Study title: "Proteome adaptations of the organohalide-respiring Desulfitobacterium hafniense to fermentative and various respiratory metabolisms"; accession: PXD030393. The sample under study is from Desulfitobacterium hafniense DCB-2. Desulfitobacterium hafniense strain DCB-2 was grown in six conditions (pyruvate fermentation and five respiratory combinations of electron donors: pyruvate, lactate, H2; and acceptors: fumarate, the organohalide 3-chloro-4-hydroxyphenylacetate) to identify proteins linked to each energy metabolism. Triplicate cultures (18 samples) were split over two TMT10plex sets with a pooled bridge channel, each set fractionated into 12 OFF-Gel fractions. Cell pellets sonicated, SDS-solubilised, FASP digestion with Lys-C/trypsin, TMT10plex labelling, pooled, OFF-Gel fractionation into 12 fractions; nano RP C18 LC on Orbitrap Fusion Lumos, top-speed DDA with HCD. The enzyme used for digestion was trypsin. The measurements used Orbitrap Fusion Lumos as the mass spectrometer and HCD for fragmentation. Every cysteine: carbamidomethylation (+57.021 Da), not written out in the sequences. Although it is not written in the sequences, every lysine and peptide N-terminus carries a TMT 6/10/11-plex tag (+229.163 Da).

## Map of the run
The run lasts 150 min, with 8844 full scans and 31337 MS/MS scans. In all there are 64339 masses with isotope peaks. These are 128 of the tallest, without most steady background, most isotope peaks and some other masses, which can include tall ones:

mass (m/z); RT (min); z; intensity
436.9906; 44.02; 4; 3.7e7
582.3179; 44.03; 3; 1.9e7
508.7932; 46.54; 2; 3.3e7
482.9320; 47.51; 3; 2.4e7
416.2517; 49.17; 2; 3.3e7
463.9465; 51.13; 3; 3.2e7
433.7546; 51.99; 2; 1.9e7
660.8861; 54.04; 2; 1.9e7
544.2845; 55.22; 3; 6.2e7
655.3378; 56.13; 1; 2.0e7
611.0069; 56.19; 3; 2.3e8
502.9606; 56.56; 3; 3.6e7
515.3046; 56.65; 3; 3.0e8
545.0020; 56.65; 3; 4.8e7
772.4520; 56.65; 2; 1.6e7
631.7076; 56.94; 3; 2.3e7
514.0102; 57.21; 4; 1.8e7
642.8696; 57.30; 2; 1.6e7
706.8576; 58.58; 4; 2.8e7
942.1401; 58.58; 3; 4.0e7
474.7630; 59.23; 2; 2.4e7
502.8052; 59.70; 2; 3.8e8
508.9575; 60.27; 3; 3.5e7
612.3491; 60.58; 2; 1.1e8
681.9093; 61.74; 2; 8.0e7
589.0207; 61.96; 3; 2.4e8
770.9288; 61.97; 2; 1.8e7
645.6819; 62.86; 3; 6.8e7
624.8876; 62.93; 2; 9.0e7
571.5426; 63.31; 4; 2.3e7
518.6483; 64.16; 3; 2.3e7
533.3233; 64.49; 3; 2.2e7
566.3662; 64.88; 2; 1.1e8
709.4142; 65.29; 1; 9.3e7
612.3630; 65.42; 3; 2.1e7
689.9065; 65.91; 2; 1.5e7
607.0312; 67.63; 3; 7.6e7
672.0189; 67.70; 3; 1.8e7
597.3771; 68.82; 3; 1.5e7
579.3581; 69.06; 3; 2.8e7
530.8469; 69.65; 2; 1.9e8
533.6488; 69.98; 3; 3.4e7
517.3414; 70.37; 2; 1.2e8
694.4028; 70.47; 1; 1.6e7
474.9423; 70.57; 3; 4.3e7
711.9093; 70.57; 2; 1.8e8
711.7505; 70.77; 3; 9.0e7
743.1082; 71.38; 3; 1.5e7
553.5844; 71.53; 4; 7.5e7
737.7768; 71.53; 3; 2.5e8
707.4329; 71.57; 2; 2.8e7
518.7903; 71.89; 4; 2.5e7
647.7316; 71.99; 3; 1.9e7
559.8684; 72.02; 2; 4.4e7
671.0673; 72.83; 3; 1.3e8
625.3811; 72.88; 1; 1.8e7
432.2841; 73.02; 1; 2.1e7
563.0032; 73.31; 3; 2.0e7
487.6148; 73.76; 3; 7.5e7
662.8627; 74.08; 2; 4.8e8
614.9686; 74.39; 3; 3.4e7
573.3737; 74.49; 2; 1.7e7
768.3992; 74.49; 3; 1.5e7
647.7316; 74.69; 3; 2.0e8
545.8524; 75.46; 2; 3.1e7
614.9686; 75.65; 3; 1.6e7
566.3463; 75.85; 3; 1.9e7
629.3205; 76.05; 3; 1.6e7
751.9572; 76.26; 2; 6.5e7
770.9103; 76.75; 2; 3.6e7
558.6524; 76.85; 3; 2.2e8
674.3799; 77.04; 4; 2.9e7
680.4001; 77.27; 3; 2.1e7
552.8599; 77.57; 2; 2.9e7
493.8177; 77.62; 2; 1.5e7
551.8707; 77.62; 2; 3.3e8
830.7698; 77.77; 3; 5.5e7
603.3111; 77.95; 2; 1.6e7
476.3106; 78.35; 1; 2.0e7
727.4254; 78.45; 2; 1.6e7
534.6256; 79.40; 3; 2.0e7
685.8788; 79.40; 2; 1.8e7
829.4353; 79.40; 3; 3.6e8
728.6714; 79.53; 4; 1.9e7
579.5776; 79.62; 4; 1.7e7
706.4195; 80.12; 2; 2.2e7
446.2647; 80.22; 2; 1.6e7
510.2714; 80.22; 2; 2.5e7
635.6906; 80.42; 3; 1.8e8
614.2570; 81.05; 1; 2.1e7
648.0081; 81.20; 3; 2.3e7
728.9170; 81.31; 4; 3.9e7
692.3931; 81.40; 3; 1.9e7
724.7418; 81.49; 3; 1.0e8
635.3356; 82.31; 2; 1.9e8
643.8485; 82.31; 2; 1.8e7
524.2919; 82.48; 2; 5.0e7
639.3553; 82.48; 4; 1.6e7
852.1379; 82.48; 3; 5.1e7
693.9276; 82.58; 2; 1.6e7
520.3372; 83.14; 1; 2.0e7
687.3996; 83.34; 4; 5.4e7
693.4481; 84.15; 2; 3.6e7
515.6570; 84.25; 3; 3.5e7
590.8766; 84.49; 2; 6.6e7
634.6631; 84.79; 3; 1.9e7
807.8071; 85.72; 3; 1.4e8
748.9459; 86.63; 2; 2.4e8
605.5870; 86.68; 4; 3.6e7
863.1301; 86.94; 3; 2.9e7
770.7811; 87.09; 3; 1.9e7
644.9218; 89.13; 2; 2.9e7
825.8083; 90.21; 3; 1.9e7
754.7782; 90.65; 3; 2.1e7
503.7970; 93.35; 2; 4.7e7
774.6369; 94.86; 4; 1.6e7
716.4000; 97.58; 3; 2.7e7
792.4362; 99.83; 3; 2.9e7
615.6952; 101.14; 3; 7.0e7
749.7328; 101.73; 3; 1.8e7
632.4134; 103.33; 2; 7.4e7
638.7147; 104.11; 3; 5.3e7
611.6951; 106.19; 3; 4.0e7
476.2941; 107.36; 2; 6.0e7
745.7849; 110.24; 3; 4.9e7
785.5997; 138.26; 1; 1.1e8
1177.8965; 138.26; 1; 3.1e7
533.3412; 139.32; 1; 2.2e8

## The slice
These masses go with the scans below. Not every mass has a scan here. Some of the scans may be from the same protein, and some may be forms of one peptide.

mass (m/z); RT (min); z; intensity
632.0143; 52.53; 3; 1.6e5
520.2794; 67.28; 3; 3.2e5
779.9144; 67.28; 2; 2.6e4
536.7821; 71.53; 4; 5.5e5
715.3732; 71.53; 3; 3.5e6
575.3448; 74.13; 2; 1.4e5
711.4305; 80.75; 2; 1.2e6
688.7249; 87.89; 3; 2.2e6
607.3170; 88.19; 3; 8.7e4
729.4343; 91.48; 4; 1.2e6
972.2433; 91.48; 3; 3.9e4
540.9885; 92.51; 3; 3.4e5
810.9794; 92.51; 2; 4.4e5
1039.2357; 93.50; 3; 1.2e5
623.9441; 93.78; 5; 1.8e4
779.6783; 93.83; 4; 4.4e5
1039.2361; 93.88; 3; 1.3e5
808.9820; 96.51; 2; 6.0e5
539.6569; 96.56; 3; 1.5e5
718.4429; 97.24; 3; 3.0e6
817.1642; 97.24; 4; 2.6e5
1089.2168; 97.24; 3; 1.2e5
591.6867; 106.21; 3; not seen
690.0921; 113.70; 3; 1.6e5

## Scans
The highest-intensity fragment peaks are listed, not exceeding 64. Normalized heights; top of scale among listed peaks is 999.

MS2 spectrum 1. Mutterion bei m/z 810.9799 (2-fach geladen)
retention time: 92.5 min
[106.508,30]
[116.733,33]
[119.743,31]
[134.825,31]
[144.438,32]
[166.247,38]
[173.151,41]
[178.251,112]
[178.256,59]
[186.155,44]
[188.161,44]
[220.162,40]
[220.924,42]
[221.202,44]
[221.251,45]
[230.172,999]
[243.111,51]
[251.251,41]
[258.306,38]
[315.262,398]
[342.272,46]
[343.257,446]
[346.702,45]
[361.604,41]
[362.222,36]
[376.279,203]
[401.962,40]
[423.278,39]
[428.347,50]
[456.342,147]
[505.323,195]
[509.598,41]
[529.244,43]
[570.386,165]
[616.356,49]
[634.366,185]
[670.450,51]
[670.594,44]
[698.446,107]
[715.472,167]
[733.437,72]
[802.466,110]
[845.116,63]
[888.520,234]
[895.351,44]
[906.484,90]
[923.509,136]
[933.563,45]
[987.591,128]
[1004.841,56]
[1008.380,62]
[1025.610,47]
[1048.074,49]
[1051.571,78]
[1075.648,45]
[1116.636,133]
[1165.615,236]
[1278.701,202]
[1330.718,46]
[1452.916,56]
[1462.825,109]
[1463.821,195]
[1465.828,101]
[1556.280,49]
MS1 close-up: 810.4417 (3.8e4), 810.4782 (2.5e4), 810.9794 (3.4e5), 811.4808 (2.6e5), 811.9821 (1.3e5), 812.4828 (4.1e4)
Best candidate: IINQW[Trp->Kynurenin]VEEK [strong]
Protein: Proteinase inhibitor I4 serpin (Dhaf_0296, B8G0U4)
Fragment ions: 230.172: intact tag, 343.257: b1, 315.262: a1, 1165.615: y7, 888.520: b5, 376.279: y1, 1278.701: y8, 505.323: y2, 634.366: y3, 570.386: b3, 456.342: b2, 923.509: y5, 1116.636: b7, 987.591: b6, 802.466: precursor-NH3(2+), 698.446: b4, 906.484: y5-NH3, 1051.571: y6, 733.437: y4, 243.111: int(NQ), 670.450: a4, 428.347: a2, 616.356: y3-H2O

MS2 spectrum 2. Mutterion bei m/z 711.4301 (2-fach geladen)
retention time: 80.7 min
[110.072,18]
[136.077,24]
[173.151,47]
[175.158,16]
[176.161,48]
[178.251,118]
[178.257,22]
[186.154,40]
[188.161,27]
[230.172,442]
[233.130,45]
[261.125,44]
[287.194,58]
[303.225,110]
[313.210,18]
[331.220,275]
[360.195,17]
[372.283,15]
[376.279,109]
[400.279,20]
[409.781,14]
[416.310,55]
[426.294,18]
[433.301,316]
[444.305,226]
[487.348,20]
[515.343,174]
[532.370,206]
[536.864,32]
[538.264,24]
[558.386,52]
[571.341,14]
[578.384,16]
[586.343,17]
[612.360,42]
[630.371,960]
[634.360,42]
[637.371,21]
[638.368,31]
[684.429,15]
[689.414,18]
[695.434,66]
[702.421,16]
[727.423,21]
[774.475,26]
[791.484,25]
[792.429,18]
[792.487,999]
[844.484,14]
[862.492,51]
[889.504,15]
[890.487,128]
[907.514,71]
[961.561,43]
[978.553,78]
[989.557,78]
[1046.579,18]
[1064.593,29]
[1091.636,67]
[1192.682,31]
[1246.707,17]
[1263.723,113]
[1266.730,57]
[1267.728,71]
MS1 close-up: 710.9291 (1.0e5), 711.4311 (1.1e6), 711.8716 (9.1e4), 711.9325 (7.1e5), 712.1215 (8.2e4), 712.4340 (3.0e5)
Best candidate: TLADPYVGK [very strong]
Protein: Elongation factor G (Dhaf_2972, B8FYS2)
Fragment ions: 792.487: y5, 630.371: b4, 230.172: intact tag, 433.301: y2, 331.220: b1, 444.305: b2, 532.370: y3, 515.343: b3, 890.487: b6, 303.225: a1, 376.279: y1, 978.553: y7, 989.557: b7, 907.514: y6, 1091.636: y8, 695.434: y4, 416.310: a2, 862.492: a6, 233.130: int(PY-CO), 261.125: int(PY), 961.561: a7, 612.360: b4-H2O, 136.077: imm Y, 727.423: b5, 487.348: a3, 426.294: b2-H2O, 1046.579: b8, 360.195: int(PYV), 702.421: precursor-H2O(2+), 889.504: y6-H2O

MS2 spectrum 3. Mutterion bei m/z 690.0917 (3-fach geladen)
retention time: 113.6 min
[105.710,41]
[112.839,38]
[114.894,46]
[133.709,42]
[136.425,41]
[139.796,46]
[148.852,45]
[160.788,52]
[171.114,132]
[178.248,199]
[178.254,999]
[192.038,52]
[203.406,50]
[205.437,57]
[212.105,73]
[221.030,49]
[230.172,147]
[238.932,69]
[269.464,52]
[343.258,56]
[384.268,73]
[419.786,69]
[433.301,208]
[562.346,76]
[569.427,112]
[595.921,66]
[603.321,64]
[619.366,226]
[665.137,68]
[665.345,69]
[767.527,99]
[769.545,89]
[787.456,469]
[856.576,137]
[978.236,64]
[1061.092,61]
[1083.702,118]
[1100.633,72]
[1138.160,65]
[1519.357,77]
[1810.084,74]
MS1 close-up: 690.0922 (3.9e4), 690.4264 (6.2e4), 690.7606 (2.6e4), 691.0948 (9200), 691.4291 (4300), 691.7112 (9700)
Best candidate: none found

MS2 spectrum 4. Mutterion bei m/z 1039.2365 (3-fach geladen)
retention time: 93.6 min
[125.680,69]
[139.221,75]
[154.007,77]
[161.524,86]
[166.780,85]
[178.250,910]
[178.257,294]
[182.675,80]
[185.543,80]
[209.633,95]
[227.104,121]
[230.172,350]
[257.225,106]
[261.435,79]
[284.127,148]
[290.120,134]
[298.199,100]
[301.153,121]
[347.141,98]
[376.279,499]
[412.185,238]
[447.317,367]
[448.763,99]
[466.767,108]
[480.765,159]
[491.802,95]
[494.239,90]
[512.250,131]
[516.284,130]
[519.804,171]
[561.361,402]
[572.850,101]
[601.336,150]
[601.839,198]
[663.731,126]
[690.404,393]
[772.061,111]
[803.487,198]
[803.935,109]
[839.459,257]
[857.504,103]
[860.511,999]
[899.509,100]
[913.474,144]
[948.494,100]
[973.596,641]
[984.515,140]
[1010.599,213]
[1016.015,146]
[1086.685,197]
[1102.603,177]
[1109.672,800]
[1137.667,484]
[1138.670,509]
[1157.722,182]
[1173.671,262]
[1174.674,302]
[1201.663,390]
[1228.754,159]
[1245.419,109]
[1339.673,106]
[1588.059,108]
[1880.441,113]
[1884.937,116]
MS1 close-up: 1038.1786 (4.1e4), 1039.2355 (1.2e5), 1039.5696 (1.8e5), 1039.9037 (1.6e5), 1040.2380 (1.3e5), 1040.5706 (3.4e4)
Best candidate: RGELM[Oxidation]QAAVPEGQGAM[Oxidation]AAILGLENAK [very strong]
Protein: Malonyl CoA-acyl carrier protein transacylase (Dhaf_3818, B8FRS4)
Fragment ions: 860.511: y6, 973.596: y7, 1138.670: b9-CH4SO iso1, 376.279: y1, 1137.667: b9-CH4SO, 561.361: y3, 690.404: y4, 1201.663: b9, 447.317: y2, 230.172: intact tag, 1174.674: a9 iso1, 1173.671: a9, 412.185: int(PEGQ), 803.487: y5, 601.839: b9(2+) iso1, 1086.685: y8, 1157.722: y9, 1102.603: b8, 480.765: b6(2+), 1228.754: y10, 601.336: b9(2+), 284.127: int(PEG), 290.120: int(AM[Oxidation]A), 516.284: b7(2+), 347.141: int(M[Oxidation]QA)

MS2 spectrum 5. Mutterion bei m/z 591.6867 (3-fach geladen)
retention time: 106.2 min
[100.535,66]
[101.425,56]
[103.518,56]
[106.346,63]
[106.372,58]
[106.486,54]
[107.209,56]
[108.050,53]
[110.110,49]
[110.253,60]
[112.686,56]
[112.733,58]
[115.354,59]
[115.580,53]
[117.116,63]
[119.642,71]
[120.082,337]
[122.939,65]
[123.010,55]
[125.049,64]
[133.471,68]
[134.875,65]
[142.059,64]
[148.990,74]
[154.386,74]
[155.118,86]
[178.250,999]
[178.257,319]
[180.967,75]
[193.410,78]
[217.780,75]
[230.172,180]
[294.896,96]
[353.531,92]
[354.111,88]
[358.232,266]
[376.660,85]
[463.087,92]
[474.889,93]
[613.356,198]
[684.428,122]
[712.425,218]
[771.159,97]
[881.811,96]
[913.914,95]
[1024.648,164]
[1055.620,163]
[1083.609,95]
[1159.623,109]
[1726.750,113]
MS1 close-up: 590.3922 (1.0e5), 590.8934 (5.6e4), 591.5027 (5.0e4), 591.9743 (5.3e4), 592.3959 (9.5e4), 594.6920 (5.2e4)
Best candidate: none found

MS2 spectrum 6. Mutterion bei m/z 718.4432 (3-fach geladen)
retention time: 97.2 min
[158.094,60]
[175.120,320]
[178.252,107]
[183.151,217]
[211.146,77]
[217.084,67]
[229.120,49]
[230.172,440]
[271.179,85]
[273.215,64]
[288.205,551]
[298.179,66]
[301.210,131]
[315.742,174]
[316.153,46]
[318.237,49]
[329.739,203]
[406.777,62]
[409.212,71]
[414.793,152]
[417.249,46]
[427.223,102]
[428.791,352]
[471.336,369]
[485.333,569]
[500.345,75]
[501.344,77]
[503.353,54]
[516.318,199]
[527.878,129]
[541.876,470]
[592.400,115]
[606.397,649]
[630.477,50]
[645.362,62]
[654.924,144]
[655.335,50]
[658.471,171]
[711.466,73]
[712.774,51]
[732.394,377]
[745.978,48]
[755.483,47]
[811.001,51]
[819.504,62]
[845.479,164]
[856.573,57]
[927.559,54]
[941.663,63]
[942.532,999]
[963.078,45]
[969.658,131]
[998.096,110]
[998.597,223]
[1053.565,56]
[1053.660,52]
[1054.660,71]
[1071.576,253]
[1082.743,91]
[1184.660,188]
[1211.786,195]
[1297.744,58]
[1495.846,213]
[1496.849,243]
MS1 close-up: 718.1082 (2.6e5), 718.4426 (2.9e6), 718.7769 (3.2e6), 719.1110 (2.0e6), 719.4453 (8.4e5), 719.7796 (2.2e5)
Best candidate: AKPTLLEPISEVEIR [very strong]
Protein: Elongation factor G (Dhaf_2972, B8FYS2)
Fragment ions: 942.532: y8, 606.397: b7(2+), 485.333: b5(2+), 288.205: y2, 541.876: b6(2+), 230.172: intact tag, 732.394: y6, 428.791: b4(2+), 175.120: y1, 1071.576: y9, 1496.849: y13 iso1, 183.151: int(PI-CO), 1495.846: y13, 329.739: b2(2+), 516.318: y4, 1211.786: b7, 1184.660: y10, 658.471: b2, 845.479: y7, 654.924: b8(2+), 969.658: b5, 301.210: b1, 427.223: int(EPIS), 1082.743: b6, 271.179: y2-NH3, 211.146: int(PI), 711.466: b9(2+), 217.084: int(SE), 298.179: int(PIS), 273.215: a1, 941.663: a5, 645.362: y5, 819.504: b11(2+), 158.094: y1-NH3, 1297.744: y11, 856.573: b4, 1053.565: y9-H2O, 630.477: a2, 655.335: int(PISEVE), 229.120: int(EV), 745.978: b10-H2O(2+), 316.153: int(SEV), 417.249: y3

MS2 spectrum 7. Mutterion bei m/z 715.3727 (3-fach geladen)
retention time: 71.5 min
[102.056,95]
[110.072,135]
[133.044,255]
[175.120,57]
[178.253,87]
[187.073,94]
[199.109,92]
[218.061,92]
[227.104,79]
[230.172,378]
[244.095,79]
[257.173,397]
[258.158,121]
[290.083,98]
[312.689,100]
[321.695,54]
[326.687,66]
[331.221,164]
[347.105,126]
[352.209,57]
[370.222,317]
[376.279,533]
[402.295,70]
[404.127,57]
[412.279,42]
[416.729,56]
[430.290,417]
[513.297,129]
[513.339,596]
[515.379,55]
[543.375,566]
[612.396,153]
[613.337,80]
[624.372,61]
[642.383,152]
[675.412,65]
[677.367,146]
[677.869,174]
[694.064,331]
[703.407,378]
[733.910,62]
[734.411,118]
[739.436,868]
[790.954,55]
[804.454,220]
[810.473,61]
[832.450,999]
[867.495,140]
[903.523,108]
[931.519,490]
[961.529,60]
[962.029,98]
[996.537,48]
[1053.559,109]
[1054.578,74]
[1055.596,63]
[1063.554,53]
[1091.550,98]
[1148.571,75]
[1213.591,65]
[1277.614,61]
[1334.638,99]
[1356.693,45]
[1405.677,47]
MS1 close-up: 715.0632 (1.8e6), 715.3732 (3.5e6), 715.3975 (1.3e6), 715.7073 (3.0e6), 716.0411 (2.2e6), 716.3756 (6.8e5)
Best candidate: TVICEVCGEGAPEHK [very strong]
Protein: Formylmethanofuran dehydrogenase subunit E region (Dhaf_0346, B8G1P0)
Fragment ions: 832.450: b5, 739.436: y4, 513.339: y2, 543.375: b3, 376.279: y1, 931.519: b6, 430.290: b2, 257.173: y2(2+), 230.172: intact tag, 703.407: b4, 370.222: y4(2+), 133.044: imm C(cam), 804.454: a5, 331.221: b1, 642.383: y3, 867.495: y6, 110.072: imm H, 347.105: int(CGE), 1053.559: y8, 903.523: a6, 312.689: y3-H2O(2+), 1334.638: b10, 1091.550: b7, 290.083: int(CE), 102.056: imm E, 187.073: int(GE), 199.109: int(PE-CO), 218.061: int(CG), 227.104: int(PE), 244.095: int(GEG), 1148.571: b8, 402.295: a2, 675.412: a4, 1213.591: y9, 1277.614: b9, 624.372: y3-H2O, 810.473: y5, 404.127: int(CGEG), 515.379: a3, 321.695: y3(2+), 1063.554: a7, 996.537: y7, 1405.677: b11, 412.279: b2-H2O

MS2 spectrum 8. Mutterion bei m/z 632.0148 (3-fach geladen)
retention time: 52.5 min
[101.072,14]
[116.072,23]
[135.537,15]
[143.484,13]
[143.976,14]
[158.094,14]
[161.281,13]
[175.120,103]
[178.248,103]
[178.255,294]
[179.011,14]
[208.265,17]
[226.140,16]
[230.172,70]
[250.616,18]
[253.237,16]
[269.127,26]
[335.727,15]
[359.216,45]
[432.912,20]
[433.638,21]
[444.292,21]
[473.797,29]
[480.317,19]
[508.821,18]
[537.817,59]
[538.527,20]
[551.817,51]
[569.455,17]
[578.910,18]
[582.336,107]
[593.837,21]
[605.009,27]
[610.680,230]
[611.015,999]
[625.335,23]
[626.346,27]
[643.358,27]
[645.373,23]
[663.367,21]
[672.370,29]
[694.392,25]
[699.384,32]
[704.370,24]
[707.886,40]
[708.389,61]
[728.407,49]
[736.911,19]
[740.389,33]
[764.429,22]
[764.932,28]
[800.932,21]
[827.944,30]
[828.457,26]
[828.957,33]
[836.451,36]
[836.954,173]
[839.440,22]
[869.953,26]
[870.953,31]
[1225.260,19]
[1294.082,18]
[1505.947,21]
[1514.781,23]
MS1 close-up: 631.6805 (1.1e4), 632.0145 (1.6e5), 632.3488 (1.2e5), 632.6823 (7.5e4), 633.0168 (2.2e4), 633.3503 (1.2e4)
Best candidate: EQKEEM[Oxidation]ASAIQR [moderate]
Protein: DUF2164 domain-containing protein (Dhaf_0278, B8G0S7), if the peptide is right
Fragment ions: 610.680: precursor-CH4SO(3+), 175.120: y1, 230.172: intact tag, 551.817: b5(2+), 728.407: y7-CH4SO, 359.216: b1, 704.370: b8(2+), 645.373: y6, 625.335: b6(2+), 158.094: y1-NH3, 101.072: imm Q

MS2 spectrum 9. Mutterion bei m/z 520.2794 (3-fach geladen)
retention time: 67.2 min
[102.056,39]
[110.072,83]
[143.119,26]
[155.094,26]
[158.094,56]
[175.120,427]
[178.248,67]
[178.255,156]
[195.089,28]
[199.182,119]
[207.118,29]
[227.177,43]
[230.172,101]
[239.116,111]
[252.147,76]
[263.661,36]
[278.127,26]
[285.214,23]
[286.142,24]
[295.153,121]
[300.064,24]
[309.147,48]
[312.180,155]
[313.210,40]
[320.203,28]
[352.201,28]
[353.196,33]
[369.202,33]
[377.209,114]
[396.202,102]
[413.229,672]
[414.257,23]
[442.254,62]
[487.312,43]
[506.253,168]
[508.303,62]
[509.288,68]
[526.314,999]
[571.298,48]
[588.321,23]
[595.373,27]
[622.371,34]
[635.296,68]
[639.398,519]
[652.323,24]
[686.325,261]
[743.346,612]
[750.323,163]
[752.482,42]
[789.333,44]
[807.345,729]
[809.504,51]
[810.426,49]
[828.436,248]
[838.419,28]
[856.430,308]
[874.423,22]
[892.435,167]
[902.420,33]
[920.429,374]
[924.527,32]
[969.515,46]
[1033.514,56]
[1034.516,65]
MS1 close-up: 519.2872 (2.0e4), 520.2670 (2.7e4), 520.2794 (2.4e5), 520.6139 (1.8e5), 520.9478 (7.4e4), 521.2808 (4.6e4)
Best candidate: M[Oxidation]EEDGLIITHR [very strong]
Protein: Transcriptional regulator, GntR family (Dhaf_2547, B8FV65)
Fragment ions: 526.314: y4, 807.345: b5, 413.229: y3, 743.346: b5-CH4SO, 639.398: y5, 175.120: y1, 920.429: b6, 856.430: b6-CH4SO, 686.325: b4-CH4SO, 506.253: b2, 892.435: a6, 750.323: b4, 312.180: y2, 295.153: y2-NH3, 199.182: int(LI-CO), 377.209: b1, 239.116: int(TH), 396.202: y3-NH3, 230.172: intact tag, 110.072: imm H, 509.288: y4-NH3, 635.296: b3, 1034.516: b7 iso1, 508.303: y4-H2O, 442.254: b2-CH4SO, 158.094: y1-NH3, 1033.514: b7, 809.504: y7, 571.298: b3-CH4SO, 969.515: b7-CH4SO, 789.333: b5-H2O, 227.177: int(LI), 752.482: y6, 102.056: imm E, 263.661: y4(2+), 622.371: y5-NH3, 902.420: b6-H2O, 924.527: y8, 207.118: y3(2+), 352.201: int(ITH), 320.203: y5(2+), 286.142: int(DGL)

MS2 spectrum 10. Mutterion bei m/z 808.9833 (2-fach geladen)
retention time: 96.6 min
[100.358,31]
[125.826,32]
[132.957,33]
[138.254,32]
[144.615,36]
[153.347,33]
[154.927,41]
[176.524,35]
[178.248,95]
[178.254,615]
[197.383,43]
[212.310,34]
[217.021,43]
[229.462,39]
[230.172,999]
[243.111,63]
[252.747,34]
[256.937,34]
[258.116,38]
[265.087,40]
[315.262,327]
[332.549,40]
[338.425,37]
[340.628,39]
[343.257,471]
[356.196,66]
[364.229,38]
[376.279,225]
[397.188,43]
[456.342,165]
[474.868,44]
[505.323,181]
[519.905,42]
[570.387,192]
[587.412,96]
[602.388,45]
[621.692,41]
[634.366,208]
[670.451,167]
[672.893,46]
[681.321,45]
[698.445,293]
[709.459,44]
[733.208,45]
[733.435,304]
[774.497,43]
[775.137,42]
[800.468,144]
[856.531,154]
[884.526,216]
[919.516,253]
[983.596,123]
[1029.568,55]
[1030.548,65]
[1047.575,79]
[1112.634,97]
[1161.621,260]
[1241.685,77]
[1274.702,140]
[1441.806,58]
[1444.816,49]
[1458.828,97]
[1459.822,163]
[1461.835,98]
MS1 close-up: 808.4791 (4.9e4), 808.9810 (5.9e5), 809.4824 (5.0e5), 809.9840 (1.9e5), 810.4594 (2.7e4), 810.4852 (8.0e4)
Against scan 1, this peptide measures about 3.99 Da lighter. The peaks in common include scan 1's b1, b2, b3, b4, y1, y2, y3 and y4. Moved by the same mass: scan 1's b5 to 884.526, b6 to 983.596, b7 to 1112.634, y5 to 919.516, y6 to 1047.575.
Best candidate: IINQWVEEK [very strong]
Protein: Proteinase inhibitor I4 serpin (Dhaf_0296, B8G0U4)
Fragment ions: 230.172: intact tag, 343.257: b1, 315.262: a1, 733.435: y4, 698.445: b4, 1161.621: y7, 919.516: y5, 376.279: y1, 884.526: b5, 634.366: y3, 570.387: b3, 505.323: y2, 670.451: a4, 456.342: b2, 856.531: a5, 800.468: precursor-NH3(2+), 1274.702: y8, 983.596: b6, 1112.634: b7, 1047.575: y6, 1241.685: b8, 356.196: int(INQ), 1030.548: y6-NH3, 243.111: int(NQ), 1029.568: y6-H2O

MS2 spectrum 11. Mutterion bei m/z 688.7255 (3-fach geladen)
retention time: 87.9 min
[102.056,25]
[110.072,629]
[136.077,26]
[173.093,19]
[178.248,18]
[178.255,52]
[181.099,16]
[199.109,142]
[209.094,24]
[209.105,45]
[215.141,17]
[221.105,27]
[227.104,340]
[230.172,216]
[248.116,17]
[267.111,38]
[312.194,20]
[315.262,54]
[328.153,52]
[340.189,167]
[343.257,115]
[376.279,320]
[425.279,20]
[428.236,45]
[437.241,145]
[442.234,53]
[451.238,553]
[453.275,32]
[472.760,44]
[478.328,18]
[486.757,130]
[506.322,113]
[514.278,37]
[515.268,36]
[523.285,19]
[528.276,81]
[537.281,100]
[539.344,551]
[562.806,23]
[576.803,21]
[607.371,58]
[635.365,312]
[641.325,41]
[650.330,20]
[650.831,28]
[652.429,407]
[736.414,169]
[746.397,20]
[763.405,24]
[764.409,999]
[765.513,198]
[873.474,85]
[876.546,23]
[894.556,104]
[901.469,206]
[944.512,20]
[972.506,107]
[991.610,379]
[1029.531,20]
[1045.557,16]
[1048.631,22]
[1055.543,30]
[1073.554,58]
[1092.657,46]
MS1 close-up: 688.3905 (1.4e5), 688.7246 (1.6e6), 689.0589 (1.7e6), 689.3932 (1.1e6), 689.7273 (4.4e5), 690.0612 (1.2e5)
Best candidate: LYEEHATPEILYK [very strong]
Protein: GntR domain protein (Dhaf_3405, B8FPJ1)
Fragment ions: 764.409: b4, 110.072: imm H, 451.238: b5(2+), 539.344: y2, 652.429: y3, 991.610: y6, 227.104: int(PE), 376.279: y1, 635.365: b3, 230.172: intact tag, 901.469: b5, 765.513: y4, 736.414: a4, 340.189: int(PEI), 199.109: int(TP), 486.757: b6(2+), 343.257: b1, 506.322: b2, 972.506: b6, 894.556: y5, 537.281: b7(2+), 873.474: a5, 528.276: b7-H2O(2+), 607.371: a3, 1073.554: b7, 315.262: a1, 442.234: b5-H2O(2+), 328.153: int(TPE), 1092.657: y7, 209.105: int(HA), 641.325: b9-H2O(2+), 267.111: int(EH), 453.275: int(PEIL), 1055.543: b7-H2O, 650.831: b9(2+) iso1, 136.077: imm Y, 102.056: imm E, 209.094: int(PE-H2O), 876.546: y5-H2O, 576.803: b8-H2O(2+), 650.330: b9(2+), 746.397: b4-H2O, 944.512: a6, 173.093: int(AT), 478.328: a2, 1045.557: a7, 181.099: int(TP-H2O)

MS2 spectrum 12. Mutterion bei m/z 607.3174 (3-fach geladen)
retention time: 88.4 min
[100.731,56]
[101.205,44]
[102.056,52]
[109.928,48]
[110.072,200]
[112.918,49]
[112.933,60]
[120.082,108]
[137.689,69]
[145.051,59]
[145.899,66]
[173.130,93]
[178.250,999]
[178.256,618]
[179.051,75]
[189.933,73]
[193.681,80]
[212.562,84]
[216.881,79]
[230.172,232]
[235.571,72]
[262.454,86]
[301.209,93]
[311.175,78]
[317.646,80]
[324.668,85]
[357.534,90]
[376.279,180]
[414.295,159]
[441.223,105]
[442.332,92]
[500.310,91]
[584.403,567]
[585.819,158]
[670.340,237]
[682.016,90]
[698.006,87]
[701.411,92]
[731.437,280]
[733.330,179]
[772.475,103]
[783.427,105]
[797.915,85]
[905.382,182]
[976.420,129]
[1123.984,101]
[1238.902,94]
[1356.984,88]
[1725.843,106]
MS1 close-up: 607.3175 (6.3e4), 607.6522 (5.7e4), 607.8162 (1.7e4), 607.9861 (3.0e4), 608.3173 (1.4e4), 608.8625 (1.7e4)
Best candidate: AILGM[Oxidation]LAGDYEHER [very strong]
Protein: DEAD/H associated domain protein (Dhaf_1574, B8FP99)
Fragment ions: 584.403: b4, 731.437: b5, 230.172: intact tag, 110.072: imm H, 905.382: y7, 733.330: y5, 414.295: b2, 976.420: y8, 441.223: y3, 301.209: b1, 102.056: imm E

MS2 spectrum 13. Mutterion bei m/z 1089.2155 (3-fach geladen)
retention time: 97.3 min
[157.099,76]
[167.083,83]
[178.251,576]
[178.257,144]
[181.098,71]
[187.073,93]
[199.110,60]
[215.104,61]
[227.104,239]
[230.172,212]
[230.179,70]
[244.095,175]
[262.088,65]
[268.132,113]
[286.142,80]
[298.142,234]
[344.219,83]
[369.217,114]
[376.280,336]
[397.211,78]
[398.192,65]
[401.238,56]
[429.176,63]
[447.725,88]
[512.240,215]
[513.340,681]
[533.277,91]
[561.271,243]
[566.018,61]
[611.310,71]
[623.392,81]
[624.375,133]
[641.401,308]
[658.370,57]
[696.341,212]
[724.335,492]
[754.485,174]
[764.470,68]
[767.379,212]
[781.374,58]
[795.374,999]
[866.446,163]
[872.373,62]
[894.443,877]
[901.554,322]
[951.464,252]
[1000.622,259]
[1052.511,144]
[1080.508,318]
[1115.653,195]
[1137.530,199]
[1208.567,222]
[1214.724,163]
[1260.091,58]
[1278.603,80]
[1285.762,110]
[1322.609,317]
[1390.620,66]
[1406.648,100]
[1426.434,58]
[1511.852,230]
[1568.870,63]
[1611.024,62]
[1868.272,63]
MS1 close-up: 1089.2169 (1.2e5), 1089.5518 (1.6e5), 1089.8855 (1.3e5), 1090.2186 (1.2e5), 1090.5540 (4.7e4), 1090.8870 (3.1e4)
Best candidate: NGCYAVGEGANM[Oxidation]PSTPEAVDVFLQHK [very strong]
Protein: Glutamate dehydrogenase (Dhaf_4852, B8G0B1)
Fragment ions: 795.374: b5, 894.443: b6, 513.340: y2, 724.335: b4, 376.280: y1, 901.554: y5, 1080.508: b8, 1322.609: b11, 641.401: y3, 1000.622: y6, 951.464: b7, 561.271: b3, 227.104: int(PE), 298.142: int(PEA), 1511.852: y11, 1208.567: b10, 512.240: int(PSTPE), 696.341: a4, 767.379: a5, 230.172: intact tag, 1137.530: b9, 1115.653: y7, 244.095: int(GEG), 754.485: y4, 866.446: a6, 1214.724: y8, 1052.511: a8, 624.375: y3-NH3, 268.132: int(VGE-H2O), 1285.762: y9, 187.073: int(GE), 533.277: a3, 344.219: b1, 623.392: y3-H2O, 286.142: int(VGE), 397.211: int(PEAV), 157.099: int(VG), 611.310: int(PEAVDV), 181.098: int(TP-H2O), 262.088: int(NM[Oxidation]), 215.104: int(VD), 199.110: int(TP), 401.238: b2

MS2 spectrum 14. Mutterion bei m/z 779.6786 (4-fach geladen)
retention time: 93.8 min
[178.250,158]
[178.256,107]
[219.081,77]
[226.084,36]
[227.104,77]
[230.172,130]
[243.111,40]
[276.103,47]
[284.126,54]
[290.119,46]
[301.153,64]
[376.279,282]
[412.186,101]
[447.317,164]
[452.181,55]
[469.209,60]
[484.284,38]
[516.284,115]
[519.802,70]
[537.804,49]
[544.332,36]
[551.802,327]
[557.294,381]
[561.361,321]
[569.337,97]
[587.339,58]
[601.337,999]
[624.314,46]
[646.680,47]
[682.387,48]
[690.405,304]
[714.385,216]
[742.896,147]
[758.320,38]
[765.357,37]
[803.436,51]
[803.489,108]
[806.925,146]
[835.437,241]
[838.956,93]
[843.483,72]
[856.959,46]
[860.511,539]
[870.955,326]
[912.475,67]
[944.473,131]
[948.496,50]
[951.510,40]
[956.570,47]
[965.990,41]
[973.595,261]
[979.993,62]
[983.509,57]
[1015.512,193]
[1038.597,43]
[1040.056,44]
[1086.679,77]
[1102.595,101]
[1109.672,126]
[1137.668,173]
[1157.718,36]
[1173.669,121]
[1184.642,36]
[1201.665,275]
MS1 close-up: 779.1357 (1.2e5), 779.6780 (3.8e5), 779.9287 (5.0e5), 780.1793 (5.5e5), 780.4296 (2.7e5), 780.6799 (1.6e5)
Same neutral mass as scan 4, at another charge and at about the same time. Recurring here: that scan's y2, y3, y4, y5, y6, y7, y8 and y9.
Best candidate: RGELM[Oxidation]QAAVPEGQGAM[Oxidation]AAILGLENAK [very strong]
Protein: Malonyl CoA-acyl carrier protein transacylase (Dhaf_3818, B8FRS4)
Fragment ions: 601.337: b9(2+), 860.511: y6, 551.802: b8(2+), 870.955: b15(2+), 561.361: y3, 690.405: y4, 376.279: y1, 1201.665: b9, 973.595: y7, 835.437: b14(2+), 714.385: b11(2+), 1015.512: b18(2+), 1137.668: b9-CH4SO, 447.317: y2, 742.896: b12(2+), 806.925: b13(2+), 944.473: b16(2+), 230.172: intact tag, 1173.669: a9, 516.284: b7(2+), 803.489: y5, 1102.595: b8, 412.186: int(PEGQ), 1086.679: y8, 227.104: int(PE), 219.081: int(AM[Oxidation]), 843.483: y6-NH3, 979.993: b17(2+), 469.209: int(PEGQG), 284.126: int(PEG), 276.103: int(M[Oxidation]Q), 956.570: y7-NH3, 290.119: int(AM[Oxidation]A), 1038.597: b8-CH4SO, 243.111: int(GQG), 1184.642: b9-NH3, 544.332: y3-NH3, 1157.718: y9

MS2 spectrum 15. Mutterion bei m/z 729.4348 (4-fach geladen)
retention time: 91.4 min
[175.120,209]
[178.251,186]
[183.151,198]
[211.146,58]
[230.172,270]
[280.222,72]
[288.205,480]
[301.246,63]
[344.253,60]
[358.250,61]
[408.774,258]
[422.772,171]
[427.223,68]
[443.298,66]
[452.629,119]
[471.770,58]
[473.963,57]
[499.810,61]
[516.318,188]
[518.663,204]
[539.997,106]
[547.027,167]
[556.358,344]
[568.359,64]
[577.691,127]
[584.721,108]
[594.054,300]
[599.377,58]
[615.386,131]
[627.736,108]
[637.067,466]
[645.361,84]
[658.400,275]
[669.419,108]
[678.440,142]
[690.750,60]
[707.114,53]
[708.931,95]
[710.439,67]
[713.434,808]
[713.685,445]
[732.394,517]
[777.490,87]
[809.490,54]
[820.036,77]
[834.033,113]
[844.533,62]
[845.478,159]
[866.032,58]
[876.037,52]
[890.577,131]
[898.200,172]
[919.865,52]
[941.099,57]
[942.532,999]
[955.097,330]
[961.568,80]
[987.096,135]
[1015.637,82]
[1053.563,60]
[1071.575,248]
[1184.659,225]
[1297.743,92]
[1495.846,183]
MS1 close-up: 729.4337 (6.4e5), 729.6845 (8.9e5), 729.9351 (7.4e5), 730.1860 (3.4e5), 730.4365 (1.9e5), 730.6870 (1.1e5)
Relative to scan 6, this peptide measures about 761.40 Da heavier. Shared peaks include scan 6's y5, y6, y7, y8, y9, y10, y11 and y13. Moved by the same mass, divided by the ion's charge: that scan's b2(2+) to 710.439 (b7(2+) here), b4(2+) to 809.490 (b9(2+) here), b5(2+) to 866.032 (b10(2+) here), b7(2+) to 987.096 (b12(2+) here).
Best candidate: KGAEM[Oxidation]AKPTLLEPISEVEIR [very strong]
Protein: Elongation factor G (Dhaf_2972, B8FYS2)
Fragment ions: 942.532: y8, 713.434: precursor-CH4SO(4+), 732.394: y6, 288.205: y2, 713.685: precursor-CH4SO(4+) iso1, 658.400: b12(3+), 230.172: intact tag, 1071.575: y9, 1184.659: y10, 175.120: y1, 183.151: int(PI-CO), 516.318: y4, 1495.846: y13, 422.772: b4(2+), 845.478: y7, 987.096: b12(2+), 615.386: b11(3+), 577.691: b10(3+), 539.997: b9(3+), 1297.743: y11, 645.361: y5, 427.223: int(EPIS), 710.439: b7(2+), 844.533: b4, 358.250: b3(2+), 1053.563: y9-H2O, 690.750: b13(3+), 211.146: int(PI), 471.770: y8(2+), 866.032: b10(2+), 473.963: b7(3+), 809.490: b9(2+)

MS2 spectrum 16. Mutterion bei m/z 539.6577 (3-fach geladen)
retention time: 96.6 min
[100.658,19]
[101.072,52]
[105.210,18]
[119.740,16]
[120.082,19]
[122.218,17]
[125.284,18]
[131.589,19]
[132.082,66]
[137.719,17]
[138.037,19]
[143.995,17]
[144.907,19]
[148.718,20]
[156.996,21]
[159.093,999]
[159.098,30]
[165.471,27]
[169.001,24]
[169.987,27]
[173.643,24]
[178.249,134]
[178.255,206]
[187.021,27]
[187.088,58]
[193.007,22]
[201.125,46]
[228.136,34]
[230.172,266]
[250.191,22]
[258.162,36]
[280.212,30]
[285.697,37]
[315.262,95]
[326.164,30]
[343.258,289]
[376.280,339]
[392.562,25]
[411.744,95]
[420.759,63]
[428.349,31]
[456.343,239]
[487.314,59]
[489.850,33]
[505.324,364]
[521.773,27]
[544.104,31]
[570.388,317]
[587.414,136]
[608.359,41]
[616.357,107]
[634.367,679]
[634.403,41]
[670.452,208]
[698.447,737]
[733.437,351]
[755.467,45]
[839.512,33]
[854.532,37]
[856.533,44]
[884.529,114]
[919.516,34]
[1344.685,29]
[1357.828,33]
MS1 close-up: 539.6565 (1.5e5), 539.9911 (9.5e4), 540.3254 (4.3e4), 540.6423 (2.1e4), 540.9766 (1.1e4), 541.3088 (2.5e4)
The same neutral mass as scan 10, at another charge and at about the same time. Shared peaks include that scan's b3, b4, b5, y1, y2, y3, y4 and y5.
Best candidate: IINQWVEEK [very strong]
Protein: Proteinase inhibitor I4 serpin (Dhaf_0296, B8G0U4)
Fragment ions: 159.093: imm W, 698.447: b4, 634.367: y3, 505.324: y2, 733.437: y4, 376.280: y1, 570.388: b3, 343.258: b1, 230.172: intact tag, 456.343: b2, 670.452: a4, 884.529: b5, 616.357: y3-H2O, 315.262: a1, 487.314: y2-H2O, 101.072: imm Q, 856.533: a5, 228.136: int(IN), 919.516: y5, 428.349: a2

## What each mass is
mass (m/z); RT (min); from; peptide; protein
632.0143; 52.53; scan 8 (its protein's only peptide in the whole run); EQKEEM[Oxidation]ASAIQR (uncertain); DUF2164 domain-containing protein (B8G0S7), if the peptide is right (rests on one peptide)
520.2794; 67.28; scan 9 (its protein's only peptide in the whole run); M[Oxidation]EEDGLIITHR; Transcriptional regulator, GntR family (B8FV65) (rests on one peptide)
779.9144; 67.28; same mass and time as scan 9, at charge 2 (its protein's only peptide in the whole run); M[Oxidation]EEDGLIITHR; Transcriptional regulator, GntR family (B8FV65) (rests on one peptide)
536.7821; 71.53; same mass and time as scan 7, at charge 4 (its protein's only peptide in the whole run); TVICEVCGEGAPEHK; Formylmethanofuran dehydrogenase subunit E region (B8G1P0) (rests on one peptide)
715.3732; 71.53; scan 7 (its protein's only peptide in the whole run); TVICEVCGEGAPEHK; Formylmethanofuran dehydrogenase subunit E region (B8G1P0) (rests on one peptide)
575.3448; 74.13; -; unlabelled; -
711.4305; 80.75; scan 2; TLADPYVGK; Elongation factor G (B8FYS2)
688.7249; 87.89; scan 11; LYEEHATPEILYK; GntR domain protein (B8FPJ1)
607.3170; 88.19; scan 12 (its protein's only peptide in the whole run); AILGM[Oxidation]LAGDYEHER; DEAD/H associated domain protein (B8FP99) (rests on one peptide)
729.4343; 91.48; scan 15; KGAEM[Oxidation]AKPTLLEPISEVEIR; Elongation factor G (B8FYS2)
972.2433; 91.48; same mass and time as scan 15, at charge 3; KGAEM[Oxidation]AKPTLLEPISEVEIR; Elongation factor G (B8FYS2)
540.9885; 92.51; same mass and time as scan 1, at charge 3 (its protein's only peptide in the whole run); IINQW[Trp->Kynurenin]VEEK; Proteinase inhibitor I4 serpin (B8G0U4) (rests on one peptide)
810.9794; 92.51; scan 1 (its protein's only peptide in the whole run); IINQW[Trp->Kynurenin]VEEK; Proteinase inhibitor I4 serpin (B8G0U4) (rests on one peptide)
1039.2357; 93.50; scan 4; RGELM[Oxidation]QAAVPEGQGAM[Oxidation]AAILGLENAK; Malonyl CoA-acyl carrier protein transacylase (B8FRS4)
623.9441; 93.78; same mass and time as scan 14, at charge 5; RGELM[Oxidation]QAAVPEGQGAM[Oxidation]AAILGLENAK; Malonyl CoA-acyl carrier protein transacylase (B8FRS4)
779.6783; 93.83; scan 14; RGELM[Oxidation]QAAVPEGQGAM[Oxidation]AAILGLENAK; Malonyl CoA-acyl carrier protein transacylase (B8FRS4)
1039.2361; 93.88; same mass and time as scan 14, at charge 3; RGELM[Oxidation]QAAVPEGQGAM[Oxidation]AAILGLENAK; Malonyl CoA-acyl carrier protein transacylase (B8FRS4)
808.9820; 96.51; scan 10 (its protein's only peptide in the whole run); IINQWVEEK; Proteinase inhibitor I4 serpin (B8G0U4) (rests on one peptide)
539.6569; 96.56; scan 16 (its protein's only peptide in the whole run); IINQWVEEK; Proteinase inhibitor I4 serpin (B8G0U4) (rests on one peptide)
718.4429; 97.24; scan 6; AKPTLLEPISEVEIR; Elongation factor G (B8FYS2)
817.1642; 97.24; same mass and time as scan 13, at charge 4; NGCYAVGEGANM[Oxidation]PSTPEAVDVFLQHK; Glutamate dehydrogenase (B8G0B1)
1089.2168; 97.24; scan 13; NGCYAVGEGANM[Oxidation]PSTPEAVDVFLQHK; Glutamate dehydrogenase (B8G0B1)
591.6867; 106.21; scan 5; unlabelled; -
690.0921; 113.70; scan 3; unlabelled; -

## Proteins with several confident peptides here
- Scans 2, 6 and 15: 3 peptides of Elongation factor G (Dhaf_2972, B8FYS2). These scans cover residues 294-302 and 568-587 of its 673 residues.